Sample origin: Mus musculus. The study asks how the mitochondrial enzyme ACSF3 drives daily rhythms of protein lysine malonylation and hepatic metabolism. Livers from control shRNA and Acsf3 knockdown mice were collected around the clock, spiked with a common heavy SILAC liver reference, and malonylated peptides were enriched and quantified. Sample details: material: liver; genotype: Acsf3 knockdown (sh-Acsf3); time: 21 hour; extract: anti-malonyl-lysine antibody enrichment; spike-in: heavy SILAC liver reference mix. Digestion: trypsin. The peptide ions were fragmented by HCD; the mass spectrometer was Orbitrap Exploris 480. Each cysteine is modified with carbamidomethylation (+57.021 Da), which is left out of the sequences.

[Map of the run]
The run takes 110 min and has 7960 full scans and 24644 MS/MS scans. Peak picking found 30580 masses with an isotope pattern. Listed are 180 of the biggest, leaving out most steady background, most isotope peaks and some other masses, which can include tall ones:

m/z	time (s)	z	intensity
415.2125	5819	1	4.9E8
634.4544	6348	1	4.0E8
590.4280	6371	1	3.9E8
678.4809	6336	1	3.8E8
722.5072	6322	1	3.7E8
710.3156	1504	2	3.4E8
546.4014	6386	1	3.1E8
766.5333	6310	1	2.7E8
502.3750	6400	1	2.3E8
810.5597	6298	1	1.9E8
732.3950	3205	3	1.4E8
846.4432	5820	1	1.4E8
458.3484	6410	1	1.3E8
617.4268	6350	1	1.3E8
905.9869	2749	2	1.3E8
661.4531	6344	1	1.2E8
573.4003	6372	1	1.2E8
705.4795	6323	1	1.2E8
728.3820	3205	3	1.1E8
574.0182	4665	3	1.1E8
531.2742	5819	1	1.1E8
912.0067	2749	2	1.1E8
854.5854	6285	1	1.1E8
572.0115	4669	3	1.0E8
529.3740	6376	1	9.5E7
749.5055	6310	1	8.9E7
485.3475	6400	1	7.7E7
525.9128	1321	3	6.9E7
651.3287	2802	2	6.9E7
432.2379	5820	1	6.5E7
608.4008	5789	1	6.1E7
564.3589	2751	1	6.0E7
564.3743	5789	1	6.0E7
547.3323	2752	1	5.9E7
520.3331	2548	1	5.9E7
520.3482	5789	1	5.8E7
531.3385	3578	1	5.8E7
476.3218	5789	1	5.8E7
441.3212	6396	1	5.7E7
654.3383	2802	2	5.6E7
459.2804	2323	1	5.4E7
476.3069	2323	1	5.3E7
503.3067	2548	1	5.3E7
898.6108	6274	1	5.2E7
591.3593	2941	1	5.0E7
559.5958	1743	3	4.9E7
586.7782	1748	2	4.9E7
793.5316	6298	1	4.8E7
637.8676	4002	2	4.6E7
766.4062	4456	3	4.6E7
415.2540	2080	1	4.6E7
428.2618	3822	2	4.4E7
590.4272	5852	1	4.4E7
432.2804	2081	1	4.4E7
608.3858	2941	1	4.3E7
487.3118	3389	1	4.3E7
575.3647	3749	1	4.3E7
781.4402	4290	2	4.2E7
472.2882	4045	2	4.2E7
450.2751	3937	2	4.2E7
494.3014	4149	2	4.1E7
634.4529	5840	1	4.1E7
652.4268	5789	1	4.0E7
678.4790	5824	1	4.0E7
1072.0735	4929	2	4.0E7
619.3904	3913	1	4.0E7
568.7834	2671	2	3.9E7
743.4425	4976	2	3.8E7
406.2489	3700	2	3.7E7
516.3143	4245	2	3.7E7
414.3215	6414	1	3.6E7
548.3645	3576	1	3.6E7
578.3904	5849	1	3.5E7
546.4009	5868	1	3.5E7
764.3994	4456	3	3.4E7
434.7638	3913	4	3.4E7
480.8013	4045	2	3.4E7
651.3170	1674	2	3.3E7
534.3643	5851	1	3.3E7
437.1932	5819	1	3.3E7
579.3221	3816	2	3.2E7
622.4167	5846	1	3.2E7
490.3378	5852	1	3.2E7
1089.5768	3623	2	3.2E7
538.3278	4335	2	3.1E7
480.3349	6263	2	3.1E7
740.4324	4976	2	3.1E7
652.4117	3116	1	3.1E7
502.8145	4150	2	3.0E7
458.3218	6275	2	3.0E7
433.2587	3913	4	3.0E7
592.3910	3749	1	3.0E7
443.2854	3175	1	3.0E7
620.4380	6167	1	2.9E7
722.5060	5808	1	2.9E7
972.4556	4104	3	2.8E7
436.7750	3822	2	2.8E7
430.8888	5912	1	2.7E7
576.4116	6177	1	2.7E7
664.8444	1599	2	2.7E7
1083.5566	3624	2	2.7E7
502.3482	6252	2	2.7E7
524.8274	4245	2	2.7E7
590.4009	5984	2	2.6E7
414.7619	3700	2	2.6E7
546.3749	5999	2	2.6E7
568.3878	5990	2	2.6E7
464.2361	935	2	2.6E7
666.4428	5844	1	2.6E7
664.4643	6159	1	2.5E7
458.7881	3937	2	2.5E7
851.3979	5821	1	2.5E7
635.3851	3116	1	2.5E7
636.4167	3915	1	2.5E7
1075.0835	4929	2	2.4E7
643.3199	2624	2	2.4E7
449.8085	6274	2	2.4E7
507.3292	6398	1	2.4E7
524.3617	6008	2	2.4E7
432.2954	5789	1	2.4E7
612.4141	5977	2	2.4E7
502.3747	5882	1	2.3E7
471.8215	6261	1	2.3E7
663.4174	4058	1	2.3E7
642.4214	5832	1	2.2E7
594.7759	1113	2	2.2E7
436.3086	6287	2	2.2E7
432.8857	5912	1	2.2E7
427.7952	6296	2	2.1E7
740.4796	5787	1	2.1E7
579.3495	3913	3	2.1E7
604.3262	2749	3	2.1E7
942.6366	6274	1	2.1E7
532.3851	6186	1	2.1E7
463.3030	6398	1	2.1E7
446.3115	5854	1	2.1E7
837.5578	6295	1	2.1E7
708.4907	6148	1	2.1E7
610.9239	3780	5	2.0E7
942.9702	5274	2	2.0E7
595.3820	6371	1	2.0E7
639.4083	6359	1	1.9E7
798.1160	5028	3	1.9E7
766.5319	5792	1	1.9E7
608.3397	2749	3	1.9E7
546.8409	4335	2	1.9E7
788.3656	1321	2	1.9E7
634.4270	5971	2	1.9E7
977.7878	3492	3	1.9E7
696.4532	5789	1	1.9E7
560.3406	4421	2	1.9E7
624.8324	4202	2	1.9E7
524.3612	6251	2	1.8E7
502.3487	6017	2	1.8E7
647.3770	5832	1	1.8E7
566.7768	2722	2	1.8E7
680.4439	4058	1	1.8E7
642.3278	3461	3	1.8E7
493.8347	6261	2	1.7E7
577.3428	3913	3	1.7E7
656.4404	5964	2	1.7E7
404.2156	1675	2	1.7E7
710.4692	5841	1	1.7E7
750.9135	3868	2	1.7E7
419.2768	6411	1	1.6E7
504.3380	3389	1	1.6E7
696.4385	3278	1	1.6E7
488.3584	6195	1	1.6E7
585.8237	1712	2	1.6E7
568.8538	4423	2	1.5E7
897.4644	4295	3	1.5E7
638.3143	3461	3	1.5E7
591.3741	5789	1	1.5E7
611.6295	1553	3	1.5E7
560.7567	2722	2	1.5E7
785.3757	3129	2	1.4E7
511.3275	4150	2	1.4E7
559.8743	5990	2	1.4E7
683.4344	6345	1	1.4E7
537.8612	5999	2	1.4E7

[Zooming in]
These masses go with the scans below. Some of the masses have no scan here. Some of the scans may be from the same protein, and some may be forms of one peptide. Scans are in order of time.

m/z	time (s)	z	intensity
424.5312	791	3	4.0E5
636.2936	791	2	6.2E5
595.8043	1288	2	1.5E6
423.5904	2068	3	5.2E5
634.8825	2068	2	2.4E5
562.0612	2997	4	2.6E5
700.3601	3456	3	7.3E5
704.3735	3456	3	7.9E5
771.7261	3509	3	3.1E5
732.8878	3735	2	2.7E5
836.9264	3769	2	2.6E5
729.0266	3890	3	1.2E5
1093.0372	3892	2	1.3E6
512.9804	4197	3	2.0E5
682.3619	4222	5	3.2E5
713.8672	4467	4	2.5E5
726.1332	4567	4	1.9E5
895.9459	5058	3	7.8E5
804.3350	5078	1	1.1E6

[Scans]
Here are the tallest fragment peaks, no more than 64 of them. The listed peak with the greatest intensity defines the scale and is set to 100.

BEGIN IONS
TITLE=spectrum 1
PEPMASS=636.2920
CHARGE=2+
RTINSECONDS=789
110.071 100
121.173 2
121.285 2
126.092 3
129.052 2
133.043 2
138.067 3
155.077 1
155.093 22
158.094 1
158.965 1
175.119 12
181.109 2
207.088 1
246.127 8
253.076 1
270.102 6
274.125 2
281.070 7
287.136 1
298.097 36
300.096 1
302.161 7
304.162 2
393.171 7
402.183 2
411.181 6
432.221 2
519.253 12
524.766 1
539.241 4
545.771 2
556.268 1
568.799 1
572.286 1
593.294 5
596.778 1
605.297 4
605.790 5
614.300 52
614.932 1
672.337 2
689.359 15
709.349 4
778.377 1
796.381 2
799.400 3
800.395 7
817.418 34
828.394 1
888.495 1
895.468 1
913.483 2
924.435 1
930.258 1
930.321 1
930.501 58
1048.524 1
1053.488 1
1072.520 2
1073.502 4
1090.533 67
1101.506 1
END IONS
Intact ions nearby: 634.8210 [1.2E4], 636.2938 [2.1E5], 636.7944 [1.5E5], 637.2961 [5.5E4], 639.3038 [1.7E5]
Possible identities:
1. HCIQK[+86.0004]SQER	almost certain, 99%
Protein: Argininosuccinate synthase (Ass1, P16460)
Peak identities: immonium H (110.071); immonium C(cam) (133.043); y1-NH3 (158.094); y1 (175.119); a2 (270.102); y2-NH3 (287.136); b2 (298.097); y2 (304.162); b3-H2O (393.171); int(CIQ) (402.183); b3 (411.181); y3 (432.221); y4 (519.253); b4 (539.241)

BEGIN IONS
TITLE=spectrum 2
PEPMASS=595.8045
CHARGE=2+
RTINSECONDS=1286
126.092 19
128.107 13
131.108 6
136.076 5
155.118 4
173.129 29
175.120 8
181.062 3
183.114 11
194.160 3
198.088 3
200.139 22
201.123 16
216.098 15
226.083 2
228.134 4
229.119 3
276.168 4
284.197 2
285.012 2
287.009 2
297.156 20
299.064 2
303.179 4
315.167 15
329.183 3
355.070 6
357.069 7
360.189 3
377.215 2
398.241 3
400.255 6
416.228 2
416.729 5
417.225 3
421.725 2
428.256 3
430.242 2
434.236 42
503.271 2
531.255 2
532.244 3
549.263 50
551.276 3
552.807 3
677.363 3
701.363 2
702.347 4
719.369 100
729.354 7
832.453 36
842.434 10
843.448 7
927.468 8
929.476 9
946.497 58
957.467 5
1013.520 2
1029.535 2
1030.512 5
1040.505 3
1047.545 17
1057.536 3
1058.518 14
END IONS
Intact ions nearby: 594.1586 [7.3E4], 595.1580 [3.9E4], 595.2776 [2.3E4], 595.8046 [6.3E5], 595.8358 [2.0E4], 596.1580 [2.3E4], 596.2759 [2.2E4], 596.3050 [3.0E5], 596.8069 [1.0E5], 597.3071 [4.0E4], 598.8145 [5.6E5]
Possible identities:
1. VTNIK[+86.0004]DGTTR	almost certain, 99%
Protein: Argininosuccinate synthase (Ass1, P16460)
Peak identities: a2 (173.129); y1 (175.120); b2-H2O (183.114); b2 (201.123); y2 (276.168); b3-H2O (297.156); b3 (315.167); int(TNI) (329.183); y3-NH3 (360.189); y3 (377.215); a4 (400.255); y4-H2O (416.228); b4 (428.256); y4 (434.236); y5-H2O (531.255); y5-NH3 (532.244); y5 (549.263)

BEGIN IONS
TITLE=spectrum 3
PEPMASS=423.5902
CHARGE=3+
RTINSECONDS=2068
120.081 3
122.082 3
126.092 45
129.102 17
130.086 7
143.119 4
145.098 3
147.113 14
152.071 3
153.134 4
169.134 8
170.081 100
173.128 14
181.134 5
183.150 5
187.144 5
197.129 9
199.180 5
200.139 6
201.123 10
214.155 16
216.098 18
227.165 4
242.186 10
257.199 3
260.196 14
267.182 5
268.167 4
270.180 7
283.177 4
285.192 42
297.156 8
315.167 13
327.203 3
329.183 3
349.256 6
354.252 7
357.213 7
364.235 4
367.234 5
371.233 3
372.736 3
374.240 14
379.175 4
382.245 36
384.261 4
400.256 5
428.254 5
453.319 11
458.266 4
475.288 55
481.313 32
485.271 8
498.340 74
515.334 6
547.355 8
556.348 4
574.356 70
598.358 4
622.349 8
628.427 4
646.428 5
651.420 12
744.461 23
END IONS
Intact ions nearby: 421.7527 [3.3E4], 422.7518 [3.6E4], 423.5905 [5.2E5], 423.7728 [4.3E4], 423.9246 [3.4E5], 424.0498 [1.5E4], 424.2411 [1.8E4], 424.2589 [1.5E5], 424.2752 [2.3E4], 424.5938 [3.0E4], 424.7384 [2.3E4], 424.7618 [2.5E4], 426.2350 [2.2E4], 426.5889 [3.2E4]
Possible identities:
1. KGVPVK[+86.0004]VTNIK	almost certain, 99%
Protein: Argininosuccinate synthase (Ass1, P16460)
Peak identities: y1-H2O (129.102); y1-NH3 (130.086); y1 (147.113); y2-H2O (242.186); a3 (257.199); y2 (260.196); b3-H2O (267.182); b3-NH3 (268.167); b3 (285.192); int(VTN-H2O) (297.156); int(VTN) (315.167); int(TNI) (329.183); a4 (354.252); y3-NH3 (357.213); b4-H2O (364.235); y3 (374.240); b4 (382.245); int(VTNI) (428.254); a5 (453.319); y4-NH3 (458.266); y4 (475.288); b5 (481.313); y5-H2O (556.348); y5 (574.356)

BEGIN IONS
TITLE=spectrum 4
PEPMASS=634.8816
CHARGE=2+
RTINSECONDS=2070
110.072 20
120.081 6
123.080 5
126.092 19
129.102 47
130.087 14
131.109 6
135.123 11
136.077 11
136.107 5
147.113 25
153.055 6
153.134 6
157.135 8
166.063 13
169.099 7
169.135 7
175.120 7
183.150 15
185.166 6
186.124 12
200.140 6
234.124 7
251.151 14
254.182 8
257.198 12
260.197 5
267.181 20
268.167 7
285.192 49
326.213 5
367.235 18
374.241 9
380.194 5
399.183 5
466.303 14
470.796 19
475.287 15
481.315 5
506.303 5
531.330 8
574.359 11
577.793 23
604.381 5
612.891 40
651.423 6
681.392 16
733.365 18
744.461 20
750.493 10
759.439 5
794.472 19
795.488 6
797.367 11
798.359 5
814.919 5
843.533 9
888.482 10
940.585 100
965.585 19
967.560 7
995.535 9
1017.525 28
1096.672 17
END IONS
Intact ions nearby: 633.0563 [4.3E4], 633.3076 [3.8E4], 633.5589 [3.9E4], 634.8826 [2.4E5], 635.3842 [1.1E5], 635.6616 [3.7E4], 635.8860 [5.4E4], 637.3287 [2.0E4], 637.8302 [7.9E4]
Same neutral mass as scan 3, in a different charge state and at about the same time. Shared peaks include scan 3's b3, b5, y1, y2, y3, y4 and y5.
Possible identities:
1. KGVPVK[+86.0004]VTNIK	almost certain, 99%
Protein: Argininosuccinate synthase (Ass1, P16460)
Peak identities: y1-H2O (129.102); y1-NH3 (130.087); y1 (147.113); b2-NH3 (169.099); b2 (186.124); a3 (257.198); y2 (260.197); b3-H2O (267.181); b3-NH3 (268.167); b3 (285.192); y3 (374.241); y4 (475.287); b5 (481.315); y5 (574.359); b7 (794.472); y8-NH3 (967.560)

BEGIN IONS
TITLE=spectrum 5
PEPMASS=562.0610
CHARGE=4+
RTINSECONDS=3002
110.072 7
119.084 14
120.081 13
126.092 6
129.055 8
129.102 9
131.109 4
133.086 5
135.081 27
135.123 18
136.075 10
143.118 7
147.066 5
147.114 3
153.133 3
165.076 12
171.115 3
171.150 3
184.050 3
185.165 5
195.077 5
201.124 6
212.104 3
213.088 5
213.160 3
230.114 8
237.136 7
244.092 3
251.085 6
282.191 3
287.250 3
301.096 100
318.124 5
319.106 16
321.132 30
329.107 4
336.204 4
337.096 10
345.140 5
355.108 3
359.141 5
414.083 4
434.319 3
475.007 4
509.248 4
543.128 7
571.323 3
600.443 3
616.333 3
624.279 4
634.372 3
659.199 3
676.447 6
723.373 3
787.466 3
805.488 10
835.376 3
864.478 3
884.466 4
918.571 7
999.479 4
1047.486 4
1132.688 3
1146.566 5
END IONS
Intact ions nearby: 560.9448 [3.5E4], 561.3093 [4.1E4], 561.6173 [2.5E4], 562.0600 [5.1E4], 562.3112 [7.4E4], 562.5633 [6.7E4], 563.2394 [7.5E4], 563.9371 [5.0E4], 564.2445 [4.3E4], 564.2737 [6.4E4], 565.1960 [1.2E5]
Possible identities:
1. TQDPAK[+6.0201]APNSPDVLEIEFK[+6.0201]K[+6.0201]	highly likely, 90%
Protein: Argininosuccinate synthase (Ass1, P16460)
Peak identities: immonium F (120.081); y1-H2O (135.123); y1 (153.133); b2-H2O (212.104); b2-NH3 (213.088); b2 (230.114); y2 (287.250); b3 (345.140); y3 (434.319); y17(3+) (634.372); y5 (676.447); y6-H2O (787.466); y6 (805.488); y7 (918.571); b10-NH3 (999.479)

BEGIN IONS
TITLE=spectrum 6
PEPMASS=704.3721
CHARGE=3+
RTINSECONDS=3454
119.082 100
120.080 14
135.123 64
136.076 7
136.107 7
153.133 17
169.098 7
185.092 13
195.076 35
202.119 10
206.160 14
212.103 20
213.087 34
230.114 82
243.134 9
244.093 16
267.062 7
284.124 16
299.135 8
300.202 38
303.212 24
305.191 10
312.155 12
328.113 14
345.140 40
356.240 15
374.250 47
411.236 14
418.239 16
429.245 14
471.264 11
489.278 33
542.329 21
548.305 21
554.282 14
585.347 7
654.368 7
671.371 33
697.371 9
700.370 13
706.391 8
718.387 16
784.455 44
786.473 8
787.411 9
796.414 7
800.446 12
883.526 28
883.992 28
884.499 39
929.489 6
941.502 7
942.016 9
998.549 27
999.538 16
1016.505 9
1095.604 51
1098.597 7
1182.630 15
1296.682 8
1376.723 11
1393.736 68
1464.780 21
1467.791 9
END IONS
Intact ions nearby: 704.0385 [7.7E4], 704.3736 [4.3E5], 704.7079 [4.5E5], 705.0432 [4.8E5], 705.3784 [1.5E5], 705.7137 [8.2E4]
Relative to scan 5, this peptide measures about 134.12 Da lighter. The peaks in common include scan 5's b2, b3 and y1. Shifted by that mass: that scan's y3 to 300.202 (y2 here), y5 to 542.329 (y4 here), y6 to 671.371 (y5 here), y7 to 784.455 (y6 here).
Possible identities:
1. TQDPAK[+6.0201]APNSPDVLEIEFK[+6.0201]	almost certain, 99%
Protein: Argininosuccinate synthase (Ass1, P16460)
Peak identities: immonium F (120.080); y1-H2O (135.123); y1-NH3 (136.107); y1 (153.133); int(PA) (169.098); int(SP) (185.092); a2 (202.119); int(AK[+6.0201]) (206.160); b2-H2O (212.103); b2-NH3 (213.087); b2 (230.114); int(LE) (243.134); int(QD) (244.093); int(DPA) (284.124); int(PNS) (299.135); y2 (300.202); int(PAK[+6.0201]) (303.212); int(PDV) (312.155); b3-NH3 (328.113); b3 (345.140); int(PAK[+6.0201]A) (374.250); y3-H2O (411.236); int(DPAK[+6.0201]) (418.239); y3 (429.245); y4 (542.329); y9(2+) (548.305); int(PDVLE) (554.282); int(PAK[+6.0201]APN) (585.347); y5 (671.371); y12(2+) (697.371); b7-H2O (700.370); b7 (718.387); y6 (784.455); y7 (883.526); y16(2+) (883.992); y16(2+) iso1 (884.499); y17(2+) (941.502); y8 (998.549); b10 (1016.505); y9 (1095.604); y10 (1182.630); y11 (1296.682); y12 (1393.736); y13 (1464.780)

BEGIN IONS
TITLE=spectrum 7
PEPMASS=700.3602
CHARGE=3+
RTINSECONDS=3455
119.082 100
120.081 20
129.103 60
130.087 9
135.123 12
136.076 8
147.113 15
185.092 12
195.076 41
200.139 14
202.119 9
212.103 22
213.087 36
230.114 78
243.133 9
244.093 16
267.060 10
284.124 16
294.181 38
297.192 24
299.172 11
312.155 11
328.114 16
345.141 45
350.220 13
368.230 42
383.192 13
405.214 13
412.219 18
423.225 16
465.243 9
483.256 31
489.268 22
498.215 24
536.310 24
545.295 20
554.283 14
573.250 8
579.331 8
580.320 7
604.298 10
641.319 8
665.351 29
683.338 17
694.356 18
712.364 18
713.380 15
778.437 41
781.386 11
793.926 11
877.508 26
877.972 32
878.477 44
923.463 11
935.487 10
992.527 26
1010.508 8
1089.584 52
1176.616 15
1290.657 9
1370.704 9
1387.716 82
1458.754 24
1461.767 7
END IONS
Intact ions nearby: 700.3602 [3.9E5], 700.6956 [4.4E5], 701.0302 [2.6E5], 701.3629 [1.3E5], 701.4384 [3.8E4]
Relative to scan 6, this peptide measures about 12.04 Da lighter. Recurring here: that scan's b2 and b3. Moved by the same mass, divided by the ion's charge: scan 6's y16(2+) to 877.972, y17(2+) to 935.487.
Possible identities:
1. TQDPAKAPNSPDVLEIEFK	almost certain, 99%
Protein: Argininosuccinate synthase (Ass1, P16460)
Peak identities: immonium F (120.081); y1-H2O (129.103); y1-NH3 (130.087); y1 (147.113); int(SP) (185.092); int(AK) (200.139); a2 (202.119); b2-H2O (212.103); b2-NH3 (213.087); b2 (230.114); int(LE) (243.133); int(QD) (244.093); int(DPA) (284.124); y2 (294.181); int(PAK) (297.192); int(PDV) (312.155); b3-NH3 (328.114); b3 (345.141); int(PAKA) (368.230); b8(2+) (405.214); int(DPAK) (412.219); y3 (423.225); y4 (536.310); y9(2+) (545.295); b11(2+) (554.283); b6 (641.319); y5 (665.351); y12(2+) (694.356); b7 (712.364); y6 (778.437); y14(2+) (793.926); y7 (877.508); y16(2+) (877.972); y16(2+) iso1 (878.477); b9 (923.463); y17(2+) (935.487); y8 (992.527); y9 (1089.584); y10 (1176.616); y11 (1290.657); y12 (1387.716); y13 (1458.754)

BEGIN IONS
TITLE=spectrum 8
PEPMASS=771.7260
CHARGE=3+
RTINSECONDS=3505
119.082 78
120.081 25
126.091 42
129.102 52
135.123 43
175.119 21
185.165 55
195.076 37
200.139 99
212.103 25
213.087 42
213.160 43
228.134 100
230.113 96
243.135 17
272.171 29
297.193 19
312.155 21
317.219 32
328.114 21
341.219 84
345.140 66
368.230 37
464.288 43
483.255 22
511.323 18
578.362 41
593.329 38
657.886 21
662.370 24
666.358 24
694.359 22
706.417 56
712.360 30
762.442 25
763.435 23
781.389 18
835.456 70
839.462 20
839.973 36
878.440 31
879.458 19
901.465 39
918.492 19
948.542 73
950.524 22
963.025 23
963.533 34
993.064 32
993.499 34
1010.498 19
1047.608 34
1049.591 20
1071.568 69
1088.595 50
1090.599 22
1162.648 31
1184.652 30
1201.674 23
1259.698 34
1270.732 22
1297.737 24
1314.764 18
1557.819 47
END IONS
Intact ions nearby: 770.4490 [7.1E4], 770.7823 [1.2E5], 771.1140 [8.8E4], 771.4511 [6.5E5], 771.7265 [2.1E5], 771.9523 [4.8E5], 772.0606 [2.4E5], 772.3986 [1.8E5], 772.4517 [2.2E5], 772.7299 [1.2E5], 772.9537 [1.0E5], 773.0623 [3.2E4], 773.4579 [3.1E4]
Against scan 7, the neutral mass is about 214.10 Da heavier. Recurring here: that scan's b2, b3 and b7. Moved by the same mass: that scan's y5 to 879.458 (y6 here).
Possible identities:
1. TQDPAKAPNSPDVLEIEFK[+86.0004]K	more likely than not, 80%
2. TQDPAKAPNSPDVLEIEFKK[+86.0004]	less likely, 10%
The site of the modification is ambiguous.
Protein: Argininosuccinate synthase (Ass1, P16460)
Peak identities (first sequence): immonium F (120.081); y1-H2O (129.102); b2-H2O (212.103); b2-NH3 (213.087); b2 (230.113); b6-H2O(2+) (312.155); b3-NH3 (328.114); b3 (345.140); b7-H2O (694.359); b7 (712.360); y6 (879.458); b10 (1010.498)

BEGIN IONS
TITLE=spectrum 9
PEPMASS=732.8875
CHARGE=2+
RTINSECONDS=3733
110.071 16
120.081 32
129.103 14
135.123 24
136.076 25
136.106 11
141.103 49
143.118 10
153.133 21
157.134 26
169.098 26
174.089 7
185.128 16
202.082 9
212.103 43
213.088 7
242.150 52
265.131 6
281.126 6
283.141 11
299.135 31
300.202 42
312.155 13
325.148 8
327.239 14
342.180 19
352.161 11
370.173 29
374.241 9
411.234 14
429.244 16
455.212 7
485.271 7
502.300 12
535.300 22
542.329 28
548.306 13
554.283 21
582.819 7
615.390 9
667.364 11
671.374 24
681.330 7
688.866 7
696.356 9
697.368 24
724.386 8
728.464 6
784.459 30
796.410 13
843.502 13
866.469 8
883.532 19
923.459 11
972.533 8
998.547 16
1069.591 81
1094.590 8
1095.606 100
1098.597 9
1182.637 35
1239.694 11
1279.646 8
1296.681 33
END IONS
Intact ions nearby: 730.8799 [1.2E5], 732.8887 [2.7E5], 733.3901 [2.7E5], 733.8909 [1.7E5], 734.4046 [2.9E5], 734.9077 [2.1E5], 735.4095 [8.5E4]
Relative to scan 6, this peptide measures about 646.33 Da lighter. Recurring here: scan 6's y6, y7, y8, y9, y9(2+), y10, y11 and y12(2+). Shifted by that mass: scan 6's b10 to 370.173 (b4 here).
Possible identities:
1. APNSPDVLEIEFK[+6.0201]	almost certain, 99%
Protein: Argininosuccinate synthase (Ass1, P16460)
Peak identities: immonium F (120.081); y1-H2O (135.123); y1-NH3 (136.106); a2 (141.103); y1 (153.133); b2 (169.098); int(NS-CO) (174.089); int(NS) (202.082); int(PN) (212.103); int(PD) (213.088); b3-H2O (265.131); int(PNS-H2O) (281.126); b3 (283.141); int(PNS) (299.135); y2 (300.202); int(PDV) (312.155); a4 (342.180); b4-H2O (352.161); b4 (370.173); y3-H2O (411.234); y3 (429.244); y4 (542.329); y9(2+) (548.306); int(PDVLE) (554.283); y10-H2O(2+) (582.819); int(PDVLEI) (667.364); y5 (671.374); y12(2+) (697.368); y6 (784.459); y7 (883.532); y8 (998.547); y9 (1095.606); y10 (1182.637); y11-NH3 (1279.646); y11 (1296.681)

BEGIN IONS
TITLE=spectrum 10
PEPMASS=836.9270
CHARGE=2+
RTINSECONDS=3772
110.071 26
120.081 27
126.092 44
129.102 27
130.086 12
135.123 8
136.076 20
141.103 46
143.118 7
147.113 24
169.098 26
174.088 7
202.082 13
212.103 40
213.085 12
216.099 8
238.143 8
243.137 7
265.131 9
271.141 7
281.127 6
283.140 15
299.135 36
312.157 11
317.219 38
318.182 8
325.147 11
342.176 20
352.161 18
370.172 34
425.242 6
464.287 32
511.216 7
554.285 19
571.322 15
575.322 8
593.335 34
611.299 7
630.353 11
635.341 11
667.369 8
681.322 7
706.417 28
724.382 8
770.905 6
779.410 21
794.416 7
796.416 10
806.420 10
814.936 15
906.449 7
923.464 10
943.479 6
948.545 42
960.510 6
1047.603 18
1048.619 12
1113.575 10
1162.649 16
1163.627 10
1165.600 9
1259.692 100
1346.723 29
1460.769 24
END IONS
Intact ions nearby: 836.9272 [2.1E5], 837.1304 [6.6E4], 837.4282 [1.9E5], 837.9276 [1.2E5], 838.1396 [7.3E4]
Compared with scan 9, this peptide measures about 208.08 Da heavier. The peaks in common include that scan's b2, b3 and b4.
Possible identities:
1. APNSPDVLEIEFK[+86.0004]K	almost certain, 99%
Protein: Argininosuccinate synthase (Ass1, P16460)
Peak identities: immonium F (120.081); y1-H2O (129.102); y1-NH3 (130.086); a2 (141.103); y1 (147.113); b2 (169.098); b3-H2O (265.131); int(PNS-H2O) (281.127); b3 (283.140); int(PNS) (299.135); int(PDV) (312.157); a4 (342.176); b4-H2O (352.161); b4 (370.172); int(PDVL) (425.242); int(PNSPD) (511.216); int(PDVLE) (554.285); int(PDVLEI) (667.369); b7 (681.322)

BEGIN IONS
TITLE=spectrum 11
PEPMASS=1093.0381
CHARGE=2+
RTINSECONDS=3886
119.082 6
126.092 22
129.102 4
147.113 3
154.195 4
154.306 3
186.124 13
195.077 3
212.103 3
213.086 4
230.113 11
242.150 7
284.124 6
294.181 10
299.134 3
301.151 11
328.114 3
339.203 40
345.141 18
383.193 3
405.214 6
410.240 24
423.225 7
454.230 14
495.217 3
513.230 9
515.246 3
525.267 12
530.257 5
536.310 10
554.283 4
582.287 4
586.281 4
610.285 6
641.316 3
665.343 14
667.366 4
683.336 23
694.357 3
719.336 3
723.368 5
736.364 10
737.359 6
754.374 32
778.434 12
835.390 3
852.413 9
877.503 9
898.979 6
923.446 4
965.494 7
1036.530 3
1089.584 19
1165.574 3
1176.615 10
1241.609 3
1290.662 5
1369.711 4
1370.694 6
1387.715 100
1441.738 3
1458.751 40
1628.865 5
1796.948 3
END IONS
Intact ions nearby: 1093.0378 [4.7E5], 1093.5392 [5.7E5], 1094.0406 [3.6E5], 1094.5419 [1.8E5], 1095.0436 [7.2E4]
Against scan 7, the neutral mass is about 86.00 Da heavier. The peaks in common include that scan's y6, y7, y9, y10, y11, y12, y12(2+) and y13.
Possible identities:
1. TQDPAK[+86.0004]APNSPDVLEIEFK	almost certain, 99%
Protein: Argininosuccinate synthase (Ass1, P16460)
Peak identities: y1-H2O (129.102); y1 (147.113); b2-H2O (212.103); b2-NH3 (213.086); b2 (230.113); int(DPA) (284.124); y2 (294.181); int(PNS) (299.134); b3-NH3 (328.114); b3 (345.141); int(PAK[+86.0004]) (383.193); y3-H2O (405.214); y3 (423.225); int(PAK[+86.0004]A) (454.230); b5-H2O (495.217); b5 (513.230); y4 (536.310); int(PDVLE) (554.283); int(PNSPDV) (610.285); int(PDVLEI) (667.366); y12(2+) (694.357); y6 (778.434); y7 (877.503); y9 (1089.584); y10 (1176.615); y11 (1290.662); y12-H2O (1369.711); y12-NH3 (1370.694); y12 (1387.715); y13 (1458.751)

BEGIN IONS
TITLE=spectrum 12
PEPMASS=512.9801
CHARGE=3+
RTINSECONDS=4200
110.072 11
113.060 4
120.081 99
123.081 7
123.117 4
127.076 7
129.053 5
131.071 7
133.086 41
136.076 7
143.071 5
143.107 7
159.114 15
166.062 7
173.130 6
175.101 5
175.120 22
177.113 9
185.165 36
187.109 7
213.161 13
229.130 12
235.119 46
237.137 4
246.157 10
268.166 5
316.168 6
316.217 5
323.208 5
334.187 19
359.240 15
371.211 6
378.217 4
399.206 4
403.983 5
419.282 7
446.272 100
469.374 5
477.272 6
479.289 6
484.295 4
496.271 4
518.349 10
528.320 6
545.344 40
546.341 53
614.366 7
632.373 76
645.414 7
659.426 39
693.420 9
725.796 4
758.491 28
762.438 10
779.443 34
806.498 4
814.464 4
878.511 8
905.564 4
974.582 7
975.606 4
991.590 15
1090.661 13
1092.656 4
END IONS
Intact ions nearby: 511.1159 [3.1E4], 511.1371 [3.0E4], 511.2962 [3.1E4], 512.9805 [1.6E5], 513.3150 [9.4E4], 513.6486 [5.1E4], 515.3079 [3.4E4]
Possible identities:
1. VLPHVLVFSVSIAR	almost certain, 99%
Protein: Protein-glucosylgalactosylhydroxylysine glucosidase (Pgghg, Q8BP56)
Peak identities: immonium H (110.072); immonium F (120.081); int(SV-CO) (159.114); y1 (175.120); a2 (185.165); int(SV) (187.109); b2 (213.161); y2-NH3 (229.130); int(PH) (235.119); int(HV) (237.137); y2 (246.157); int(PHV) (334.187); y3 (359.240); y4 (446.272); a5 (518.349); y5 (545.344); b5 (546.341); y11(2+) (614.366); y6 (632.373); b6 (659.426); b7 (758.491); y7 (779.443); y8 (878.511); b8 (905.564); b9-H2O (974.582); y9 (991.590); y10 (1090.661)

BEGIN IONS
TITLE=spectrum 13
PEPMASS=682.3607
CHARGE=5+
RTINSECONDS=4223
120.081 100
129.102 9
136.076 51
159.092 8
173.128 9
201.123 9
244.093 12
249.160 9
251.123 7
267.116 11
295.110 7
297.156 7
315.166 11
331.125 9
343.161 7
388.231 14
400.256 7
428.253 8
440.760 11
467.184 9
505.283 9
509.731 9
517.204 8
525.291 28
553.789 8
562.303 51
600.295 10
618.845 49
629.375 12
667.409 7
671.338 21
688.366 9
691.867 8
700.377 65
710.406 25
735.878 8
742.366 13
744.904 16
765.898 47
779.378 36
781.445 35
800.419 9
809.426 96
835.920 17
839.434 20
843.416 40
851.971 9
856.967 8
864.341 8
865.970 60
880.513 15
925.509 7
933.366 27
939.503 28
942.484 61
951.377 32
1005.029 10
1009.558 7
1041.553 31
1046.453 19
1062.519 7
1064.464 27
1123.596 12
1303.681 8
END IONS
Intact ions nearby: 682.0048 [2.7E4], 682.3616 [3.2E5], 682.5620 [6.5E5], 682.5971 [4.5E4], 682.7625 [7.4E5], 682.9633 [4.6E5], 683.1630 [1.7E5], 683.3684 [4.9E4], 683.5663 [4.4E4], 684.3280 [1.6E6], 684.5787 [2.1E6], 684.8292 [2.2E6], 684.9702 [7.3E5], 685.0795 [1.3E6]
Relative to scan 2, the neutral mass is about 2217.17 Da heavier. Recurring here: that scan's b2, b3 and b4.
Possible identities:
1. VTNIKDGTTRTTSLELFMYLNEVAGKHGVGR	almost certain, 99%
Protein: Argininosuccinate synthase (Ass1, P16460)
Peak identities: immonium F (120.081); immonium Y (136.076); a2 (173.128); b2 (201.123); int(NE) (244.093); int(MY-CO) (267.116); int(MY) (295.110); b3-H2O (297.156); b3 (315.166); int(NEV) (343.161); y4 (388.231); a4 (400.256); b4 (428.253); y9(2+) (440.760); y10(2+) (505.283); y5 (525.291); y11-NH3(2+) (553.789); y11(2+) (562.303); y12(2+) (618.845); b13(2+) (688.366); y13-NH3(2+) (691.867); y13(2+) (700.377); y7 (710.406); b14(2+) (744.904); y14(2+) (765.898); y8 (781.445); b21(3+) (800.419); b15(2+) (809.426); y15(2+) (839.434); b16-H2O(2+) (856.967); b16(2+) (865.970); y9 (880.513); b17(2+) (939.503); b18(2+) (1005.029); y10 (1009.558); y11 (1123.596)

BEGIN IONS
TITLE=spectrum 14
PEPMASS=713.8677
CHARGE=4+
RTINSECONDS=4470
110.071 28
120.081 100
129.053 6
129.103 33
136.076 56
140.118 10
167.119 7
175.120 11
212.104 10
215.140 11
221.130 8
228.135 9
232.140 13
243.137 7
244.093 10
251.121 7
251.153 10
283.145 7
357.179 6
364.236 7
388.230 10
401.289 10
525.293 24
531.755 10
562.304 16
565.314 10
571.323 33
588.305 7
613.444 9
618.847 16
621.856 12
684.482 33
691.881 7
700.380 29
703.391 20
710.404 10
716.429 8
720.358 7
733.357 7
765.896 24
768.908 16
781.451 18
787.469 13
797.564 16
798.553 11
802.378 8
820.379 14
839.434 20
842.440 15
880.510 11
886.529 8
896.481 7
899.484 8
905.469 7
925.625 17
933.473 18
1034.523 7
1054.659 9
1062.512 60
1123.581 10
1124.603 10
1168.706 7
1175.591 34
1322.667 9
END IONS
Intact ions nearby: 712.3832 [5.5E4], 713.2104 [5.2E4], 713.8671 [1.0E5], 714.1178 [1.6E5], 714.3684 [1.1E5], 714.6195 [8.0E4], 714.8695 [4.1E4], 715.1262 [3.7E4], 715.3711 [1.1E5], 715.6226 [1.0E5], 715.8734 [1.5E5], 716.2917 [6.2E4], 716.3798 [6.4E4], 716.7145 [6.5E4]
Relative to scan 13, the neutral mass is about 555.33 Da lighter. The peaks in common include scan 13's y8, y9, y11, y11(2+), y12(2+), y13(2+), y14(2+) and y15(2+). Shifted by that mass, divided by the ion's charge: that scan's b15(2+) to 531.755 (b10(2+) here), b16(2+) to 588.305 (b11(2+) here).
Possible identities:
1. DGTTRTTSLELFMYLNEVAGKHGVGR	almost certain, 99%
Protein: Argininosuccinate synthase (Ass1, P16460)
Peak identities: immonium H (110.071); immonium F (120.081); immonium Y (136.076); y1 (175.120); int(LE-CO) (215.140); int(LN) (228.135); y2 (232.140); int(LE) (243.137); int(NE) (244.093); int(LNE) (357.179); y4 (388.230); y5 (525.293); b10(2+) (531.755); y11(2+) (562.304); b11(2+) (588.305); y12(2+) (618.847); y13(2+) (700.380); y7 (710.404); b7 (733.357); y14(2+) (765.896); y8 (781.451); b8-H2O (802.378); b8 (820.379); y15(2+) (839.434); y9 (880.510); a9 (905.469); b9 (933.473); b10 (1062.512); y11 (1123.581); b11 (1175.591); b12 (1322.667)

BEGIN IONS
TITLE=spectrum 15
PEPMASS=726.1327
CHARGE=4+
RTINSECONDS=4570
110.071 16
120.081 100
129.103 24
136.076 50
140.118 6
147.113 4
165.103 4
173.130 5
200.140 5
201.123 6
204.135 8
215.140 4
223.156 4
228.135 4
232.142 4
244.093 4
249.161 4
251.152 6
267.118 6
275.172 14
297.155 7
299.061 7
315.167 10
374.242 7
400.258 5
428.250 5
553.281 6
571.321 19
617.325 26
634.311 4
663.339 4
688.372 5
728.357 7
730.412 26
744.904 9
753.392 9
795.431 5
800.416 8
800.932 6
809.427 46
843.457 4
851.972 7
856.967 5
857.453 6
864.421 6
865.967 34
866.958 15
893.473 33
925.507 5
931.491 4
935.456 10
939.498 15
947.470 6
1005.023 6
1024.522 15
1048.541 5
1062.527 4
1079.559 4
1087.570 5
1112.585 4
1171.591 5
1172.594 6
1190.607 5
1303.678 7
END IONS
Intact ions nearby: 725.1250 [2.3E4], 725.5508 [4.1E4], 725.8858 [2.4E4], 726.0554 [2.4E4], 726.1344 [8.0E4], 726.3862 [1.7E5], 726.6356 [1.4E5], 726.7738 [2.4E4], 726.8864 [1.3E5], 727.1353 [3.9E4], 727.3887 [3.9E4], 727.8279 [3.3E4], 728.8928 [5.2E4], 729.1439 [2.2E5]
Relative to scan 13, the neutral mass is about 506.27 Da lighter. The peaks in common include scan 13's b4, b13(2+), b14(2+), b15(2+), b16(2+), b17(2+), b18(2+) and b21(3+). Moved by the same mass: that scan's y7 to 204.135 (y2 here), y8 to 275.172 (y3 here), y9 to 374.242 (y4 here), y11 to 617.325 (y6 here).
Possible identities:
1. VTNIKDGTTRTTSLELFMYLNEVAGK	almost certain, 99%
Protein: Argininosuccinate synthase (Ass1, P16460)
Peak identities: immonium F (120.081); y1-H2O (129.103); immonium Y (136.076); y1 (147.113); a2 (173.130); int(NI-CO) (200.140); b2 (201.123); y2 (204.135); int(NI) (228.135); int(NE) (244.093); y3 (275.172); b3-H2O (297.155); b3 (315.167); y4 (374.242); a4 (400.258); b4 (428.250); y6 (617.325); b13(2+) (688.372); y7 (730.412); b14(2+) (744.904); b21(3+) (800.416); b15(2+) (809.427); b16-H2O(2+) (856.967); b16-NH3(2+) (857.453); b16(2+) (865.967); y8 (893.473); b17(2+) (939.498); b18(2+) (1005.023); y9 (1024.522); y19(2+) (1087.570); y10 (1171.591); y10 iso1 (1172.594)

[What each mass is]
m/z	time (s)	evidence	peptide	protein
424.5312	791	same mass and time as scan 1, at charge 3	HCIQK[+86.0004]SQER	Ass1
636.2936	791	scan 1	HCIQK[+86.0004]SQER	Ass1
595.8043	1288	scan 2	VTNIK[+86.0004]DGTTR	Ass1
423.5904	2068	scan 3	KGVPVK[+86.0004]VTNIK	Ass1
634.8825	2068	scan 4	KGVPVK[+86.0004]VTNIK	Ass1
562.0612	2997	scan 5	TQDPAK[+6.0201]APNSPDVLEIEFK[+6.0201]K[+6.0201]	Ass1
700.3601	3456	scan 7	TQDPAKAPNSPDVLEIEFK	Ass1
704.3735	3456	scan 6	TQDPAK[+6.0201]APNSPDVLEIEFK[+6.0201]	Ass1
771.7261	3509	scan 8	TQDPAKAPNSPDVLEIEFK[+86.0004]K (site uncertain)	Ass1
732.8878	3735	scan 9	APNSPDVLEIEFK[+6.0201]	Ass1
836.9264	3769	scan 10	APNSPDVLEIEFK[+86.0004]K	Ass1
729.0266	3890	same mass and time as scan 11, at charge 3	TQDPAK[+86.0004]APNSPDVLEIEFK	Ass1
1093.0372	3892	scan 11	TQDPAK[+86.0004]APNSPDVLEIEFK	Ass1
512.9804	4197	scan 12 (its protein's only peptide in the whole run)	VLPHVLVFSVSIAR	Pgghg (rests on one peptide)
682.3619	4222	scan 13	VTNIKDGTTRTTSLELFMYLNEVAGKHGVGR	Ass1
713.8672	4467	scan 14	DGTTRTTSLELFMYLNEVAGKHGVGR	Ass1
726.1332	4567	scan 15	VTNIKDGTTRTTSLELFMYLNEVAGK	Ass1
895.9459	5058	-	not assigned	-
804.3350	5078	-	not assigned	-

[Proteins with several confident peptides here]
- Scans 1, 2, 3, 4, 5, 6, 7, 8, 9, 10, 11, 13, 14 and 15: 10 peptides of Argininosuccinate synthase (Ass1, P16460). These scans cover residues 210-265 and 336-344 of its 412 residues.